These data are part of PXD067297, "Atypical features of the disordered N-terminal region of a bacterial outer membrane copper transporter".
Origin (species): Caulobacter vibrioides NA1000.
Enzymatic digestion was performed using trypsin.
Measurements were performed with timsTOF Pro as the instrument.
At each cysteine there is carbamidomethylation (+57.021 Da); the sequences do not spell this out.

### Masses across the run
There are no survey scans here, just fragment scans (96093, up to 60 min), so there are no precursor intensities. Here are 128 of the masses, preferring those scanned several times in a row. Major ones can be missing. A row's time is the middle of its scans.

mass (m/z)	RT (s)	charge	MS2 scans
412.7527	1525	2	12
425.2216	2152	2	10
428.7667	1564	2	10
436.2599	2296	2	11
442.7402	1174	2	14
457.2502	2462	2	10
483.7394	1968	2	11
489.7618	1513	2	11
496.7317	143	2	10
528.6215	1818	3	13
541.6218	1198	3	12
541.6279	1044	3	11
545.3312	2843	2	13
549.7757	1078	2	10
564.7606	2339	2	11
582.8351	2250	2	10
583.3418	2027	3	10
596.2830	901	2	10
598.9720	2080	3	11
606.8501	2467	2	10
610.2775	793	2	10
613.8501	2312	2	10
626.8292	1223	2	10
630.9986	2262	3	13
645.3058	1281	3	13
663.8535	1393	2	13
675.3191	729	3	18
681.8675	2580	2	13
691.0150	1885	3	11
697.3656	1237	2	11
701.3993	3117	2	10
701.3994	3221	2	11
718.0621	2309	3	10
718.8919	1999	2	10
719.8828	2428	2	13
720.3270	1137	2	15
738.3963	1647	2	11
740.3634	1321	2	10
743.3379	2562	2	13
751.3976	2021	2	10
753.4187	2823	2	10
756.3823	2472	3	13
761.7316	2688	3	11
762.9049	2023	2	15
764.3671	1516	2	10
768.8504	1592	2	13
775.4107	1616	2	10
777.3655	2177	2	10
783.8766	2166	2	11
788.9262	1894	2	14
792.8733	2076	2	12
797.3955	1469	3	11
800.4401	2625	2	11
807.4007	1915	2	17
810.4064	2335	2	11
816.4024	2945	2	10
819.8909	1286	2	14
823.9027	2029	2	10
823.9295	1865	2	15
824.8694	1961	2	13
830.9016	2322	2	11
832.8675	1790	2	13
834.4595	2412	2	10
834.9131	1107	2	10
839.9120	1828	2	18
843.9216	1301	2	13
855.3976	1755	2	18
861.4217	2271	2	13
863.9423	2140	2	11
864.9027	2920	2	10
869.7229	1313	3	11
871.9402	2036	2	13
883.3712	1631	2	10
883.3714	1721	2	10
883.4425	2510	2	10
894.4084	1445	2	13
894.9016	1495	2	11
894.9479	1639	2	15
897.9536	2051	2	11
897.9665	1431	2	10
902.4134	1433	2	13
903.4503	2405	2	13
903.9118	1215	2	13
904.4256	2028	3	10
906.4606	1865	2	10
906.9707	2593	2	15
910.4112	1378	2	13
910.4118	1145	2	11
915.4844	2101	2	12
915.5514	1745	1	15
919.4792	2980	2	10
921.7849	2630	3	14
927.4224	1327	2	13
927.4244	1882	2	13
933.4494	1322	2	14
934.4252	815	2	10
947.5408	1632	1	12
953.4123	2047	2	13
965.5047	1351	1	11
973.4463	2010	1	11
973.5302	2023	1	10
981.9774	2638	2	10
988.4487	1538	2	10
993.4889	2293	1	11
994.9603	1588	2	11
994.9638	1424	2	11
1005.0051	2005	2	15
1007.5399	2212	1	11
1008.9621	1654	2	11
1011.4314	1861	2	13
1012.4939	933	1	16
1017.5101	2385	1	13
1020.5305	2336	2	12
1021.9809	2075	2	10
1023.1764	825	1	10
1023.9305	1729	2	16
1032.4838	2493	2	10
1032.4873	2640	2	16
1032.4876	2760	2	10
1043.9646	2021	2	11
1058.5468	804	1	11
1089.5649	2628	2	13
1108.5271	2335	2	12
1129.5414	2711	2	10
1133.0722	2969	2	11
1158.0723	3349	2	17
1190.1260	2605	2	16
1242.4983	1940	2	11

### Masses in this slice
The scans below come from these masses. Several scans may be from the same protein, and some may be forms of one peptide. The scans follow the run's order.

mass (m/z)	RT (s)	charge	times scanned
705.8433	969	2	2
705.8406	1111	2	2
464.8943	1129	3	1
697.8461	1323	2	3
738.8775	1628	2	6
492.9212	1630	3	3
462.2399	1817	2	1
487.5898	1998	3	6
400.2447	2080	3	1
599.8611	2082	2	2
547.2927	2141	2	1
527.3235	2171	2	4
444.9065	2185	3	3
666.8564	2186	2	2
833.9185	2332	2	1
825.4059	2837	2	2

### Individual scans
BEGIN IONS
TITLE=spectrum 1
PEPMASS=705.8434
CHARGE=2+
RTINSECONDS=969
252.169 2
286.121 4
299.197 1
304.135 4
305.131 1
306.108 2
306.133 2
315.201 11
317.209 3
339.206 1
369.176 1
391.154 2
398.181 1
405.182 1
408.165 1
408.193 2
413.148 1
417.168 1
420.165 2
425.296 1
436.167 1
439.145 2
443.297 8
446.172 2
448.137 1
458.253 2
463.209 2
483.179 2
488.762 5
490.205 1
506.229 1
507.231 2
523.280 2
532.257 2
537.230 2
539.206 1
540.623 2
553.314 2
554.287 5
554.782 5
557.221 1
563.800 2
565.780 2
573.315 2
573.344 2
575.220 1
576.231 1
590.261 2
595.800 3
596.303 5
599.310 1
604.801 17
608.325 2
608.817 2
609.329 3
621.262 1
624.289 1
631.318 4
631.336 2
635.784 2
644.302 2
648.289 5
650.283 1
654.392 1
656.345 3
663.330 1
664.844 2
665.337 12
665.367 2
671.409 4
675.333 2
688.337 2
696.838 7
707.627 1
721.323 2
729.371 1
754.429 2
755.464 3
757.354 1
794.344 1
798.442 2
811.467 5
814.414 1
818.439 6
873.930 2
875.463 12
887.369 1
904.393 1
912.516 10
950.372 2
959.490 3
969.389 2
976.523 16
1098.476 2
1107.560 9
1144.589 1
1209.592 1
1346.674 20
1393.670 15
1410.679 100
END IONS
Suggested sequence: MATMTGM[Oxidation]VEKPAK [very strong, 99%]
From: UTP--glucose-1-phosphate uridylyltransferase (CCNA_03752, A0A0H3CCD6)
Peaks accounted for: {"precursor": 1410.679, "y(11)^2": 604.801, "y(9)": 976.523, "y(8)": 875.463, "y(3)": 315.201, "y(9)-CH4SO": 912.516, "y(10)": 1107.560, "y(4)": 443.297, "precursor-H2O^2": 696.838, "y(7)": 818.439, "y(11)-NH3^2": 596.303, "y(8)-CH4SO": 811.467, "y(10)^2": 554.287, "y(9)^2": 488.762, "b(3)-H2O": 286.121, "y(12)-H2O^2": 631.318, "b(3)": 304.135, "y(6)": 671.409, "y(9)-NH3": 959.490, "y(11)-H2O^2": 595.800, "b(9)-H2O": 950.372, "y(6)-NH3": 654.392, "int ATMT": 405.182, "b(9)-CH4SO": 904.393, "b(12)-NH3^2": 624.289, "b(4)-H2O": 417.168}

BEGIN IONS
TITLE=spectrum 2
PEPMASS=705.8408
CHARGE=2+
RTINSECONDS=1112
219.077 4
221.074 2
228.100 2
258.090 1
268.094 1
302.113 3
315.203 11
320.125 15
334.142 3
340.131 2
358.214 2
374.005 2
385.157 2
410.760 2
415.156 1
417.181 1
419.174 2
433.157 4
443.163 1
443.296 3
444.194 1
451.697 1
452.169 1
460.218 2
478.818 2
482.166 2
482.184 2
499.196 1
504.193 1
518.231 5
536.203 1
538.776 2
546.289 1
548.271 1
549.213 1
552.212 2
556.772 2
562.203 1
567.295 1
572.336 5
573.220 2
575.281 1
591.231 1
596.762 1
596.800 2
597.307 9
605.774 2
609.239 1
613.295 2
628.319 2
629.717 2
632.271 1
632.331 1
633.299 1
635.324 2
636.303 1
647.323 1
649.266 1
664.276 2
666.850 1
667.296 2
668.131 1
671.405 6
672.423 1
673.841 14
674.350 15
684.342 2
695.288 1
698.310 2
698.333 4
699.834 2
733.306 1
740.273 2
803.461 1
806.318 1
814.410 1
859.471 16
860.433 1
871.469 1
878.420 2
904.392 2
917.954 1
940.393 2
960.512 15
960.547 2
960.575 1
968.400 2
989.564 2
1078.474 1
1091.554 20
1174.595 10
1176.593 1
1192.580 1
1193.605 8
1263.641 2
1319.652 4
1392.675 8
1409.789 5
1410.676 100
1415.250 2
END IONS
The same precursor as scan 1, but 2 min later. A modification may sit on another residue here, which would move the fragments between the two sites. Recurring here: scan 1's y(3), y(4) and y(6).
Suggested sequence: M[Oxidation]ATMTGMVEKPAK [very strong, 99%]
From: UTP--glucose-1-phosphate uridylyltransferase (CCNA_03752, A0A0H3CCD6)
Peaks accounted for: {"precursor": 1410.676, "y(10)": 1091.554, "y(8)": 859.471, "y(9)": 960.512, "b(3)": 320.125, "precursor-CH4SO^2": 673.841, "y(3)": 315.203, "y(11)-H2O": 1174.595, "y(6)": 671.405, "y(5)": 572.336, "b(2)": 219.077, "b(4)-H2O": 433.157, "int TMT": 334.142, "b(3)-H2O": 302.113, "y(4)": 443.296, "b(7)": 740.273, "b(9)": 968.400, "y(12)": 1263.641, "y(11)^2": 596.800, "b(5)": 552.212, "b(9)-CH4SO": 904.392, "a(9)": 940.393, "int GMVE": 417.181, "y(10)^2": 546.289, "y(12)^2": 632.331, "b(6)": 609.239, "b(6)-H2O": 591.231, "b(10)-H2O": 1078.474}

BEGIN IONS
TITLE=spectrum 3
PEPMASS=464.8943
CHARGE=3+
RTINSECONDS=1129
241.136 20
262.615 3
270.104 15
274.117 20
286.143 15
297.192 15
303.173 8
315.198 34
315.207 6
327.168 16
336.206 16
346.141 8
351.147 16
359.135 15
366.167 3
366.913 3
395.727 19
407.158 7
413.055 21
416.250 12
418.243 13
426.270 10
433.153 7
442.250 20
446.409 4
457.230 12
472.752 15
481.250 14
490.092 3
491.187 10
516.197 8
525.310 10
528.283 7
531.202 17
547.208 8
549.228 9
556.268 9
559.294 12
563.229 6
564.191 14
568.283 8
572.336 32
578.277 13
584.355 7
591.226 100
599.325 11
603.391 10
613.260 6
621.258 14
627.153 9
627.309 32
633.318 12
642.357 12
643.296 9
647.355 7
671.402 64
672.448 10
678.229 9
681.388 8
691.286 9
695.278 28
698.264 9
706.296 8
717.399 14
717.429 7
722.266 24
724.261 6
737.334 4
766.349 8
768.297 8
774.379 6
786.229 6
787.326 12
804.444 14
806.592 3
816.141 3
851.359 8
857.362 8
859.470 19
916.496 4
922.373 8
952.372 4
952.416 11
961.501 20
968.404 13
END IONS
Suggested sequence: MAT[Dehydrated]M[Oxidation]TGMVEKPAK [weak, 40%]; or M[Oxidation]ATMT[Dehydrated]GMVEKPAK [very weak, 30%]; or M[Oxidation]AT[Dehydrated]MTGMVEKPAK [very weak, 20%]
From: UTP--glucose-1-phosphate uridylyltransferase (CCNA_03752, A0A0H3CCD6)
Peaks accounted for (best match): {"b(6)": 591.226, "y(6)": 671.402, "y(5)": 572.336, "b(7)": 722.266, "y(8)": 859.470, "y(6)^2": 336.206, "y(3)-H2O": 297.192, "y(4)-NH3": 426.270, "b(5)-H2O": 516.197, "b(4)": 433.153, "a(6)": 563.229, "y(3)": 315.207}

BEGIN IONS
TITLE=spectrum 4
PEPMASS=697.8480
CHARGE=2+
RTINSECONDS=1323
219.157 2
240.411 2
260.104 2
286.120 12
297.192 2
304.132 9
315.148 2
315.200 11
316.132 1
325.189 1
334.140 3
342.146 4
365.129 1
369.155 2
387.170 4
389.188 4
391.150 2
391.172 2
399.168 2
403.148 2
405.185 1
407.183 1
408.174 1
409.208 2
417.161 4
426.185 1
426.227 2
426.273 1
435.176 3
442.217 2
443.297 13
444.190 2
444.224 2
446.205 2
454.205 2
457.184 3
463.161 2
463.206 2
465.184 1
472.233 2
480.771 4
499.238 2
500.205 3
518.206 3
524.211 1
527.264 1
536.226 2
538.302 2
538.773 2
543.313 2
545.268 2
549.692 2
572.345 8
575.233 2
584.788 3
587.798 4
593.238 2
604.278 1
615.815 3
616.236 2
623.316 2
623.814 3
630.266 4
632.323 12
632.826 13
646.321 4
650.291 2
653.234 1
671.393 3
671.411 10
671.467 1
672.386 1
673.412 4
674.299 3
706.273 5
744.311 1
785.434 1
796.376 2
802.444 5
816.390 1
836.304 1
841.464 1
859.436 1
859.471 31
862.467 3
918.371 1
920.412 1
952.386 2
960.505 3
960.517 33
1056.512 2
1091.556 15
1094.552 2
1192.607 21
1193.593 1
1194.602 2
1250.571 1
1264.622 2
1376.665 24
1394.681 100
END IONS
Against scan 2, this peptide measures about 15.99 Da lighter. Recurring here: scan 2's y(3), y(4), y(5), y(6), y(8), y(9), y(10) and y(12)^2. Shifted by that mass: that scan's b(3) to 304.132, b(5) to 536.226.
Suggested sequence: MATMTGMVEKPAK [very strong, 99%]
From: UTP--glucose-1-phosphate uridylyltransferase (CCNA_03752, A0A0H3CCD6)
Peaks accounted for: {"precursor": 1394.681, "y(9)": 960.517, "y(8)": 859.471, "y(11)": 1192.607, "y(10)": 1091.556, "y(12)^2 iso1": 632.826, "y(4)": 443.297, "b(3)-H2O": 286.120, "y(12)^2": 632.323, "y(3)": 315.200, "y(6)": 671.411, "b(3)": 304.132, "y(5)": 572.345, "b(7)-H2O": 706.273, "y(7)": 802.444, "y(11)-H2O^2": 587.798, "y(9)^2": 480.771, "b(4)-H2O": 417.161, "int TGMV": 389.188, "b(4)": 435.176, "int TMT": 334.140, "b(5)-H2O": 518.206, "y(12)-NH3^2": 623.814, "b(9)": 952.386, "b(6)": 593.238, "b(5)": 536.226, "b(6)-H2O": 575.233, "y(12)-H2O^2": 623.316, "y(3)-H2O": 297.192, "y(4)-NH3": 426.273, "int TMT-H2O": 316.132, "y(7)-NH3": 785.434, "y(8)-H2O": 841.464}

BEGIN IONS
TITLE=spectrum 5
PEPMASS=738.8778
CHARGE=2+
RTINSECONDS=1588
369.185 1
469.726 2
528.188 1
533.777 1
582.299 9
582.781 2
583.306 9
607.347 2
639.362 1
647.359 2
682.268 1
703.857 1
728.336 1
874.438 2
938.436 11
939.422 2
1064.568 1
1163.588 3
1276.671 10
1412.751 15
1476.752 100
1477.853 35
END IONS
Suggested sequence: AELPKPGEM[Oxidation]SFVR [strong, 90%]
From: UTP--glucose-1-phosphate uridylyltransferase (CCNA_03752, A0A0H3CCD6)
Peaks accounted for: {"precursor": 1476.752, "y(8)": 938.436, "y(11)": 1276.671, "y(10)^2": 582.299, "y(10)": 1163.588, "y(8)^2": 469.726, "y(8)-CH4SO": 874.438, "y(9)^2": 533.777}

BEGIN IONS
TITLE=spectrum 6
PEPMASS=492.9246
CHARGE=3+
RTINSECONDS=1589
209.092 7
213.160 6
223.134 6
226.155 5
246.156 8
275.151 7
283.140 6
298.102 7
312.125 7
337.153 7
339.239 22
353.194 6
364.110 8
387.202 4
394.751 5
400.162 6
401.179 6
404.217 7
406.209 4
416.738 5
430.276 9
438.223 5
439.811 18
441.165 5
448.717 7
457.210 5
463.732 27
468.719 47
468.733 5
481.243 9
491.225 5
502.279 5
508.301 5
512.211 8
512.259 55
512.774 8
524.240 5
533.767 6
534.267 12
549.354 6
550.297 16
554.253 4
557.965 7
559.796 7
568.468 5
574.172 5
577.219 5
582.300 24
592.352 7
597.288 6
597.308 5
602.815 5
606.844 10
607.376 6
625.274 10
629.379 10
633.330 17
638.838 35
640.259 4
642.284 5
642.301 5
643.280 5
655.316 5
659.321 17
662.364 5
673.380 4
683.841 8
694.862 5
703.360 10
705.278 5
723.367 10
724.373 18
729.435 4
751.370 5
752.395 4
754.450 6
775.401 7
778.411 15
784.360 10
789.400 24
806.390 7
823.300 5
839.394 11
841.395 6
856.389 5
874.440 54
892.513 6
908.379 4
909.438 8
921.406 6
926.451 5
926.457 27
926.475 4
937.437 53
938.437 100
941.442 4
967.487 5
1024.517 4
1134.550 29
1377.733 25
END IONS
Same neutral mass as scan 5, in a different charge state and at about the same time. Recurring here: that scan's y(8), y(9)^2 and y(10)^2.
Suggested sequence: AELPKPGEM[Oxidation]SFVR [very strong, 99%]
From: UTP--glucose-1-phosphate uridylyltransferase (CCNA_03752, A0A0H3CCD6)
Peaks accounted for: {"y(8)": 938.437, "y(8)-CH4SO": 874.440, "y(11)^2": 638.838, "y(10)^2": 582.300, "y(10)-CH4SO^2": 550.297, "y(6)": 784.360, "y(12)^2": 703.360, "y(9)^2": 533.767, "y(7)": 841.395, "y(8)-NH3": 921.406, "y(5)": 655.316}

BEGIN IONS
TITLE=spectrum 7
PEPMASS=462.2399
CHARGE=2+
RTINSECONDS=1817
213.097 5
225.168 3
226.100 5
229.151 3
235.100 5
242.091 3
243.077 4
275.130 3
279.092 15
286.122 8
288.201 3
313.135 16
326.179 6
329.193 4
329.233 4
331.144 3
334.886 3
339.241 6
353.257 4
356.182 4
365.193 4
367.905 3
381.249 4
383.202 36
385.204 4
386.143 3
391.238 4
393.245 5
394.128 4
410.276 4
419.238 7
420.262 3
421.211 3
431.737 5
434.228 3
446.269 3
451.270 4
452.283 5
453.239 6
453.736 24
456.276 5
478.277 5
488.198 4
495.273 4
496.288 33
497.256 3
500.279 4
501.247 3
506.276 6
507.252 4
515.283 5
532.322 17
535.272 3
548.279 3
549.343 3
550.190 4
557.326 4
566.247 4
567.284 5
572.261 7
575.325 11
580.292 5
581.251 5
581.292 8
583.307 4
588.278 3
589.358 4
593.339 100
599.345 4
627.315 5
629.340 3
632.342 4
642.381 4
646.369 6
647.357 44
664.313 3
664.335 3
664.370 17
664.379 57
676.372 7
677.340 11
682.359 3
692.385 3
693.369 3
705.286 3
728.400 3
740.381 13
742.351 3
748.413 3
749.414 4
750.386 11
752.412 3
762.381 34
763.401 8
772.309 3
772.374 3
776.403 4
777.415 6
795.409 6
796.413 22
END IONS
Suggested sequence: QMAPLGLGH [very strong, 99%]
From: UTP--glucose-1-phosphate uridylyltransferase (CCNA_03752, A0A0H3CCD6)
Peaks accounted for: {"y(6)": 593.339, "y(7)": 664.379, "y(4)": 383.202, "y(5)": 496.288, "precursor-NH3^2": 453.736, "b(3)-H2O": 313.135, "b(8)-H2O": 750.386, "precursor-H2O^2": 453.239, "y(8)": 795.409, "y(3)": 326.179, "b(6)-H2O": 580.292, "y(2)": 213.097, "y(4)-H2O": 365.193, "b(2)-NH3": 243.077, "int PLGL": 381.249, "b(7)-H2O": 693.369, "b(3)": 331.144}

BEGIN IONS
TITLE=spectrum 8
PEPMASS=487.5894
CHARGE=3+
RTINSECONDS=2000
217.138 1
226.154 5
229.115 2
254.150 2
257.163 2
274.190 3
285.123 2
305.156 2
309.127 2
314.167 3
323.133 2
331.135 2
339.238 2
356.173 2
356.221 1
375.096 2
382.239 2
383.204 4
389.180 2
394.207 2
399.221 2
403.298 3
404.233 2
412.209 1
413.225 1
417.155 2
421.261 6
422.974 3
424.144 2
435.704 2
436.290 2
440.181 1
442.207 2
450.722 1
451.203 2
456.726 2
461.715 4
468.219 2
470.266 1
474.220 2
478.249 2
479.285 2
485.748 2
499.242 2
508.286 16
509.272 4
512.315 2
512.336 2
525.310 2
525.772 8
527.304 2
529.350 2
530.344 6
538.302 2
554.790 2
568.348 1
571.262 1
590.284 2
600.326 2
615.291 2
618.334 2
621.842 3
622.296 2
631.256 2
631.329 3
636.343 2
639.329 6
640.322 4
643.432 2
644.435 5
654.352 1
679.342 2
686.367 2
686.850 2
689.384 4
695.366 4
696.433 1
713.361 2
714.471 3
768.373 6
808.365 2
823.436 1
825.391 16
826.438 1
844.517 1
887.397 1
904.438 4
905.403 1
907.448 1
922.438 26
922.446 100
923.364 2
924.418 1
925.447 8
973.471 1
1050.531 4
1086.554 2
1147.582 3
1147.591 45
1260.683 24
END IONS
Against scan 5, this peptide measures about 15.99 Da lighter. Moved by the same mass, divided by the ion's charge: scan 5's y(8) to 922.446, y(9)^2 to 525.772, y(10) to 1147.591, y(11) to 1260.683.
Suggested sequence: AELPKPGEMSFVR [very strong, 99%]
From: UTP--glucose-1-phosphate uridylyltransferase (CCNA_03752, A0A0H3CCD6)
Peaks accounted for: {"y(8)": 922.446, "y(10)": 1147.591, "y(11)": 1260.683, "y(4)": 508.286, "y(7)": 825.391, "y(9)^2": 525.772, "y(5)": 639.329, "y(6)": 768.373, "y(3)": 421.261, "int PK": 226.154, "y(9)": 1050.531, "int PKPGE": 509.272, "y(10)^3": 383.204, "y(12)^2": 695.366, "y(8)-H2O": 904.438, "y(2)": 274.190, "b(3)": 314.167, "y(11)-H2O^2": 621.842, "int LPKP": 436.290, "y(12)-H2O^2": 686.367, "y(12)-NH3^2": 686.850, "y(7)-NH3": 808.365, "int LPK": 339.238, "y(2)-NH3": 257.163, "y(3)-NH3": 404.233, "y(5)-NH3": 622.296, "y(8)-NH3": 905.403}

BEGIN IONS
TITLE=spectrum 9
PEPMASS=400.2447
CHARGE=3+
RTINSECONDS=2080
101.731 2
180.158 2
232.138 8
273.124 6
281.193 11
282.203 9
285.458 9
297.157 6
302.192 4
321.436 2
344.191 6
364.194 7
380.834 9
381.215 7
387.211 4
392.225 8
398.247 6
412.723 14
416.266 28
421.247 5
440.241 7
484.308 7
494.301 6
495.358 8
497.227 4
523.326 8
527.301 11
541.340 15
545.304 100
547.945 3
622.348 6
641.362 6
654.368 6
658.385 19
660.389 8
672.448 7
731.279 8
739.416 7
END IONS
Suggested sequence: GKIEILEQLR [strong, 90%]
From: UTP--glucose-1-phosphate uridylyltransferase (CCNA_03752, A0A0H3CCD6)
Peaks accounted for: {"y(4)": 545.304, "y(3)": 416.266, "y(5)": 658.385, "b(5)": 541.340, "b(3)-H2O": 281.193, "y(4)-H2O": 527.301, "b(5)-H2O": 523.326, "y(5)-NH3": 641.362}

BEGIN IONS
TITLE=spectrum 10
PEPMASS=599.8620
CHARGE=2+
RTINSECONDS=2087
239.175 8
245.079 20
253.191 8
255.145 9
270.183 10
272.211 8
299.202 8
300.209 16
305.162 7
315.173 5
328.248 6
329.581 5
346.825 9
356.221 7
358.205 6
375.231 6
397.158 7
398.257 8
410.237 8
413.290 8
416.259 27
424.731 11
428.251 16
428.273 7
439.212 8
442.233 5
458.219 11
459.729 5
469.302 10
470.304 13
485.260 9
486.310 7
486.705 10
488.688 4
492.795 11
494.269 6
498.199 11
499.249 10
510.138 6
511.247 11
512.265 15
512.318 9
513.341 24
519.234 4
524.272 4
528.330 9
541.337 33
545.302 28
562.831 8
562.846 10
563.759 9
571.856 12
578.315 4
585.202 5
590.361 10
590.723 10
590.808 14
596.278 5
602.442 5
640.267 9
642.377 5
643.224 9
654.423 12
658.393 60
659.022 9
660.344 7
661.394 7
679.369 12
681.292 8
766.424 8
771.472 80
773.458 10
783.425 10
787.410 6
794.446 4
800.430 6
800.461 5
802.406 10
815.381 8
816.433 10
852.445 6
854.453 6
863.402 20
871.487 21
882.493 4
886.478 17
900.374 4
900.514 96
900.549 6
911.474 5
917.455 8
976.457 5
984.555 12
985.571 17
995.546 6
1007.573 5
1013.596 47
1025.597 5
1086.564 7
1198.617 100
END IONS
Same neutral mass as scan 9, at another charge and at about the same time. Recurring here: scan 9's b(5), y(3), y(4) and y(5).
Suggested sequence: GKIEILEQLR [very strong, 99%]
From: UTP--glucose-1-phosphate uridylyltransferase (CCNA_03752, A0A0H3CCD6)
Peaks accounted for: {"y(7)": 900.514, "y(6)": 771.472, "y(5)": 658.393, "y(8)": 1013.596, "b(5)": 541.337, "y(4)": 545.302, "y(3)": 416.259, "a(5)": 513.341, "b(4)": 428.251, "b(6)": 654.423, "int IEIL": 469.302, "int EILE": 485.260, "b(7)-NH3": 766.424, "b(3)": 299.202, "b(4)-H2O": 410.237, "y(9)-NH3^2": 562.831, "b(9)-NH3": 1007.573, "y(7)-H2O": 882.493}

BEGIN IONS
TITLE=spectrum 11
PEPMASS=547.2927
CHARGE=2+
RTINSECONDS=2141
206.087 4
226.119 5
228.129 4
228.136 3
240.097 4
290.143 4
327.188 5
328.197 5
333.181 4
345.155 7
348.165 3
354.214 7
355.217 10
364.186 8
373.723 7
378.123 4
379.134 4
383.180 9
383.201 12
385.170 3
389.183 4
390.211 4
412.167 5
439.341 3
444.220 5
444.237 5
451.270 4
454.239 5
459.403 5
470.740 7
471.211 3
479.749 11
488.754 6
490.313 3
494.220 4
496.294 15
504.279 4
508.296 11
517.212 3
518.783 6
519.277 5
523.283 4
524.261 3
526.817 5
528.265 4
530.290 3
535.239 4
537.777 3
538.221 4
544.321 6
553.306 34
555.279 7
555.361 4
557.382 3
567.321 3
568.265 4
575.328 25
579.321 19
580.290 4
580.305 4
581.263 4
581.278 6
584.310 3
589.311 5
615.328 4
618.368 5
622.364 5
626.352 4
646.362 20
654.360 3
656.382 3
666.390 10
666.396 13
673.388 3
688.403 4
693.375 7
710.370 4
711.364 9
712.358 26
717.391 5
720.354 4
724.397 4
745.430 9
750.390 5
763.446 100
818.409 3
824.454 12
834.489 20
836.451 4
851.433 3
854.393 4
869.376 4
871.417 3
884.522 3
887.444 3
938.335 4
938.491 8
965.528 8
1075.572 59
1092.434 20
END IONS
Compared with scan 7, the neutral mass is about 170.11 Da heavier. Shifted by that mass: that scan's y(2) to 383.201 (y(4) here), y(3) to 496.294 (y(5) here), y(4) to 553.306 (y(6) here), y(5) to 666.396 (y(7) here), y(6) to 763.446 (y(8) here).
Suggested sequence: QMAPLGLGHAV [very strong, 99%]
From: UTP--glucose-1-phosphate uridylyltransferase (CCNA_03752, A0A0H3CCD6)
Peaks accounted for: {"y(8)": 763.446, "y(6)": 553.306, "int PLGLGH": 575.328, "y(9)": 834.489, "y(5)": 496.294, "y(7)": 666.396, "y(4)": 383.201, "b(10)-H2O^2": 479.749, "y(10)": 965.528, "b(7)-H2O": 693.375, "b(6)-NH3": 581.278, "b(10)^2": 488.754, "b(9)-H2O^2": 444.237, "b(8)-H2O": 750.390, "b(6)-H2O": 580.290, "int GLG": 228.136, "b(9)-H2O": 887.444, "b(5)-NH3": 524.261}

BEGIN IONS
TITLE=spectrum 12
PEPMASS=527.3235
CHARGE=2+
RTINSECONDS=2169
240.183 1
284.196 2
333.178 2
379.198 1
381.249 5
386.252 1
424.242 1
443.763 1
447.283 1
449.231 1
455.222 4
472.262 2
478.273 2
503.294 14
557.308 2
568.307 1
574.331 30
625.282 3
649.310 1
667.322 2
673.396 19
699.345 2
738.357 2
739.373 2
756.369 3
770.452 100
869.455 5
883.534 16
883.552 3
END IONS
Suggested sequence: AVLPVAGLGTR [very strong, 99%]
From: UTP--glucose-1-phosphate uridylyltransferase (CCNA_03752, A0A0H3CCD6)
Peaks accounted for: {"y(8)": 770.452, "y(6)": 574.331, "y(7)": 673.396, "y(9)": 883.534, "y(5)": 503.294, "b(4)": 381.249, "y(6)-NH3": 557.308, "b(3)": 284.196}

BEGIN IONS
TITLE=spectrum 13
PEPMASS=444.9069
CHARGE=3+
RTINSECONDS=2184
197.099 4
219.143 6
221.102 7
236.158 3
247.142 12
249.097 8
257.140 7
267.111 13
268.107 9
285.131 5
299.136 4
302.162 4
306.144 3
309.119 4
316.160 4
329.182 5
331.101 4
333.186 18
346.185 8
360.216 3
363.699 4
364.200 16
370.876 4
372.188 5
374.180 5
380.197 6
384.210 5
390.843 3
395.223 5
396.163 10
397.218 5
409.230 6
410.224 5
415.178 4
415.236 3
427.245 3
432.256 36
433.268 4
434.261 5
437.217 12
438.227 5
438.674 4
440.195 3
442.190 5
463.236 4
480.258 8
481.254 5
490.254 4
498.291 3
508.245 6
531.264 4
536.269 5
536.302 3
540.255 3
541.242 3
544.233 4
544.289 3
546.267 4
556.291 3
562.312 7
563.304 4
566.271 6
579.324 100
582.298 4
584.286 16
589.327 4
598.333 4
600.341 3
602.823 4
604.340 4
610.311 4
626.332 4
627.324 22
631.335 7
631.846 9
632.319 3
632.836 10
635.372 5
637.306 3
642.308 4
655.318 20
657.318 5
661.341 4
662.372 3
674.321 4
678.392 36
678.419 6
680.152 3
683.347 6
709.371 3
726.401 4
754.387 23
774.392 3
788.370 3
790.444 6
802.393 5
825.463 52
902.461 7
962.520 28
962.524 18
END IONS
Suggested sequence: AGIEHFVFVTGR [very strong, 99%]
From: UTP--glucose-1-phosphate uridylyltransferase (CCNA_03752, A0A0H3CCD6)
Peaks accounted for: {"y(5)": 579.324, "y(7)": 825.463, "y(4)": 432.256, "y(6)": 678.392, "y(8)": 962.520, "b(7)": 754.387, "a(6)": 627.324, "b(6)": 655.318, "y(3)": 333.186, "int EH": 267.111, "int FV": 247.142, "int EH-H2O": 249.097, "a(5)": 480.258, "int HF-CO": 257.140, "y(11)^2": 631.335, "b(5)": 508.245, "int HF": 285.131, "y(3)-NH3": 316.160, "y(10)^2": 602.823, "b(6)-H2O": 637.306}

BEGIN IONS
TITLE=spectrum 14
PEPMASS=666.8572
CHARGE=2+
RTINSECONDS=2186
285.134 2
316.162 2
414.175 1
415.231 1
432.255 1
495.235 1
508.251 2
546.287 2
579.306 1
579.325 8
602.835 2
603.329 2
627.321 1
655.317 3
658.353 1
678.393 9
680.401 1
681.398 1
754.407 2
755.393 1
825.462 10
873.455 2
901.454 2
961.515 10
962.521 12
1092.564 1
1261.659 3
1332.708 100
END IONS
Same neutral mass as scan 13, at another charge and at about the same time. The peaks in common include scan 13's b(5), b(6), y(4), y(5), y(6), y(7), y(8) and y(10)^2.
Suggested sequence: AGIEHFVFVTGR [very strong, 99%]
From: UTP--glucose-1-phosphate uridylyltransferase (CCNA_03752, A0A0H3CCD6)
Peaks accounted for: {"precursor": 1332.708, "y(8)": 962.521, "y(7)": 825.462, "y(6)": 678.393, "y(5)": 579.325, "b(6)": 655.317, "y(11)": 1261.659, "b(5)": 508.251, "y(9)^2": 546.287, "b(8)": 901.454, "y(10)^2": 602.835, "y(3)-NH3": 316.162, "y(4)": 432.255, "a(6)": 627.321, "precursor-NH3^2": 658.353, "int EHF": 414.175, "y(4)-NH3": 415.231}

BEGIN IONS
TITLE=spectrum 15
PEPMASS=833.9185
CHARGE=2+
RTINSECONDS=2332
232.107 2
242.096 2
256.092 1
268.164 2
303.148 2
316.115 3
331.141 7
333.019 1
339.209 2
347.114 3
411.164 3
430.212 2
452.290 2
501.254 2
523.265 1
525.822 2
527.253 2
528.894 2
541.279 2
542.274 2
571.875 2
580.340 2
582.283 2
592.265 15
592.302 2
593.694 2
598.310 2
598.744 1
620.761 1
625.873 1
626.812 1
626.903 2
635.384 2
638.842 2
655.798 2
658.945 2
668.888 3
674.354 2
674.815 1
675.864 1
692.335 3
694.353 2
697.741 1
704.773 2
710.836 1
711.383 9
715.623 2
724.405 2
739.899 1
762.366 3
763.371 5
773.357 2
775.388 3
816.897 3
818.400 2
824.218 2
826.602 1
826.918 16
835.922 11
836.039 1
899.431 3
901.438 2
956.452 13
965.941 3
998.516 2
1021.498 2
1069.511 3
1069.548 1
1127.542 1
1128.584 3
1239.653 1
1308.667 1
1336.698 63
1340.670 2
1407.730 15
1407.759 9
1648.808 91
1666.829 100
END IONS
Relative to scan 11, this peptide measures about 573.25 Da heavier. Shifted by that mass: scan 11's y(4) to 956.452 (y(8) here), y(5) to 1069.548 (y(9) here), y(7) to 1239.653 (y(11) here), y(8) to 1336.698 (y(12) here), y(9) to 1407.730 (y(13) here).
Suggested sequence: QMAPLGLGHAVWCAR [very strong, 99%]
From: UTP--glucose-1-phosphate uridylyltransferase (CCNA_03752, A0A0H3CCD6)
Peaks accounted for: {"precursor": 1666.829, "y(12)": 1336.698, "y(4)": 592.265, "y(13)": 1407.730, "y(8)": 956.452, "b(7)": 711.383, "b(3)": 331.141, "b(4)-NH3": 411.164, "y(6)": 762.366, "y(7)": 899.431, "b(5)": 541.279, "int PLG": 268.164, "b(7)-NH3": 694.353, "a(3)": 303.148, "b(6)": 598.310, "b(2)-H2O": 242.096, "b(5)-H2O": 523.265, "y(9)": 1069.548, "y(11)": 1239.653}

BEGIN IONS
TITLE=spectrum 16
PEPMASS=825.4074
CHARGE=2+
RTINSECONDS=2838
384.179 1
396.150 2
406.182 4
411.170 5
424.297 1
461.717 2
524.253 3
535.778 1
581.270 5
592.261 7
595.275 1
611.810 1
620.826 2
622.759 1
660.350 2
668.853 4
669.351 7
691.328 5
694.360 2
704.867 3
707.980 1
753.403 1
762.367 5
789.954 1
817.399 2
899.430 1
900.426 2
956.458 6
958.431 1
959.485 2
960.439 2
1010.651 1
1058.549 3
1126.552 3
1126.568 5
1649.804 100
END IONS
Compared with scan 15, the neutral mass is about 17.02 Da lighter. Recurring here: that scan's y(4), y(6), y(7) and y(8). Moved by the same mass: that scan's b(5) to 524.253, b(7) to 694.360.
Suggested sequence: [Gln->pyro-Glu]-QMAPLGLGHAVWCAR [very strong, 99%]
From: UTP--glucose-1-phosphate uridylyltransferase (CCNA_03752, A0A0H3CCD6)
Peaks accounted for: {"precursor": 1649.804, "y(4)": 592.261, "y(8)": 956.458, "y(6)": 762.367, "b(4)": 411.170, "y(5)": 691.328, "b(6)": 581.270, "y(12)^2": 668.853, "y(3)": 406.182, "b(5)": 524.253, "b(11)": 1058.549, "y(10)": 1126.552, "y(12)-NH3^2": 660.350, "b(10)": 959.485, "b(7)": 694.360, "y(7)": 899.430, "y(11)-NH3^2": 611.810}

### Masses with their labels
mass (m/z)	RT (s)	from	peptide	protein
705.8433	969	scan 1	MATMTGM[Oxidation]VEKPAK	UTP--glucose-1-phosphate uridylyltransferase (A0A0H3CCD6)
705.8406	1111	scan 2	M[Oxidation]ATMTGMVEKPAK	UTP--glucose-1-phosphate uridylyltransferase (A0A0H3CCD6)
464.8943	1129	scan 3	MAT[Dehydrated]M[Oxidation]TGMVEKPAK (site uncertain)	UTP--glucose-1-phosphate uridylyltransferase (A0A0H3CCD6)
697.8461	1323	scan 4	MATMTGMVEKPAK	UTP--glucose-1-phosphate uridylyltransferase (A0A0H3CCD6)
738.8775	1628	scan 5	AELPKPGEM[Oxidation]SFVR	UTP--glucose-1-phosphate uridylyltransferase (A0A0H3CCD6)
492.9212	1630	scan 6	AELPKPGEM[Oxidation]SFVR	UTP--glucose-1-phosphate uridylyltransferase (A0A0H3CCD6)
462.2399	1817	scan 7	QMAPLGLGH	UTP--glucose-1-phosphate uridylyltransferase (A0A0H3CCD6)
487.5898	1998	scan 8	AELPKPGEMSFVR	UTP--glucose-1-phosphate uridylyltransferase (A0A0H3CCD6)
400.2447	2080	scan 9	GKIEILEQLR	UTP--glucose-1-phosphate uridylyltransferase (A0A0H3CCD6)
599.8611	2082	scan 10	GKIEILEQLR	UTP--glucose-1-phosphate uridylyltransferase (A0A0H3CCD6)
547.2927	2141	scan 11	QMAPLGLGHAV	UTP--glucose-1-phosphate uridylyltransferase (A0A0H3CCD6)
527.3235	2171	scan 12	AVLPVAGLGTR	UTP--glucose-1-phosphate uridylyltransferase (A0A0H3CCD6)
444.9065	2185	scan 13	AGIEHFVFVTGR	UTP--glucose-1-phosphate uridylyltransferase (A0A0H3CCD6)
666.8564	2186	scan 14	AGIEHFVFVTGR	UTP--glucose-1-phosphate uridylyltransferase (A0A0H3CCD6)
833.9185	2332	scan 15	QMAPLGLGHAVWCAR	UTP--glucose-1-phosphate uridylyltransferase (A0A0H3CCD6)
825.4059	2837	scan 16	[Gln->pyro-Glu]-QMAPLGLGHAVWCAR	UTP--glucose-1-phosphate uridylyltransferase (A0A0H3CCD6)

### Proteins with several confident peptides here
- Scans 1, 2, 3, 4, 5, 6, 7, 8, 9, 10, 11, 12, 13, 14, 15 and 16: 8 peptides of UTP--glucose-1-phosphate uridylyltransferase (CCNA_03752, A0A0H3CCD6). These scans cover residues 14-24, 55-66, 89-126 and 191-203 of its 298 residues.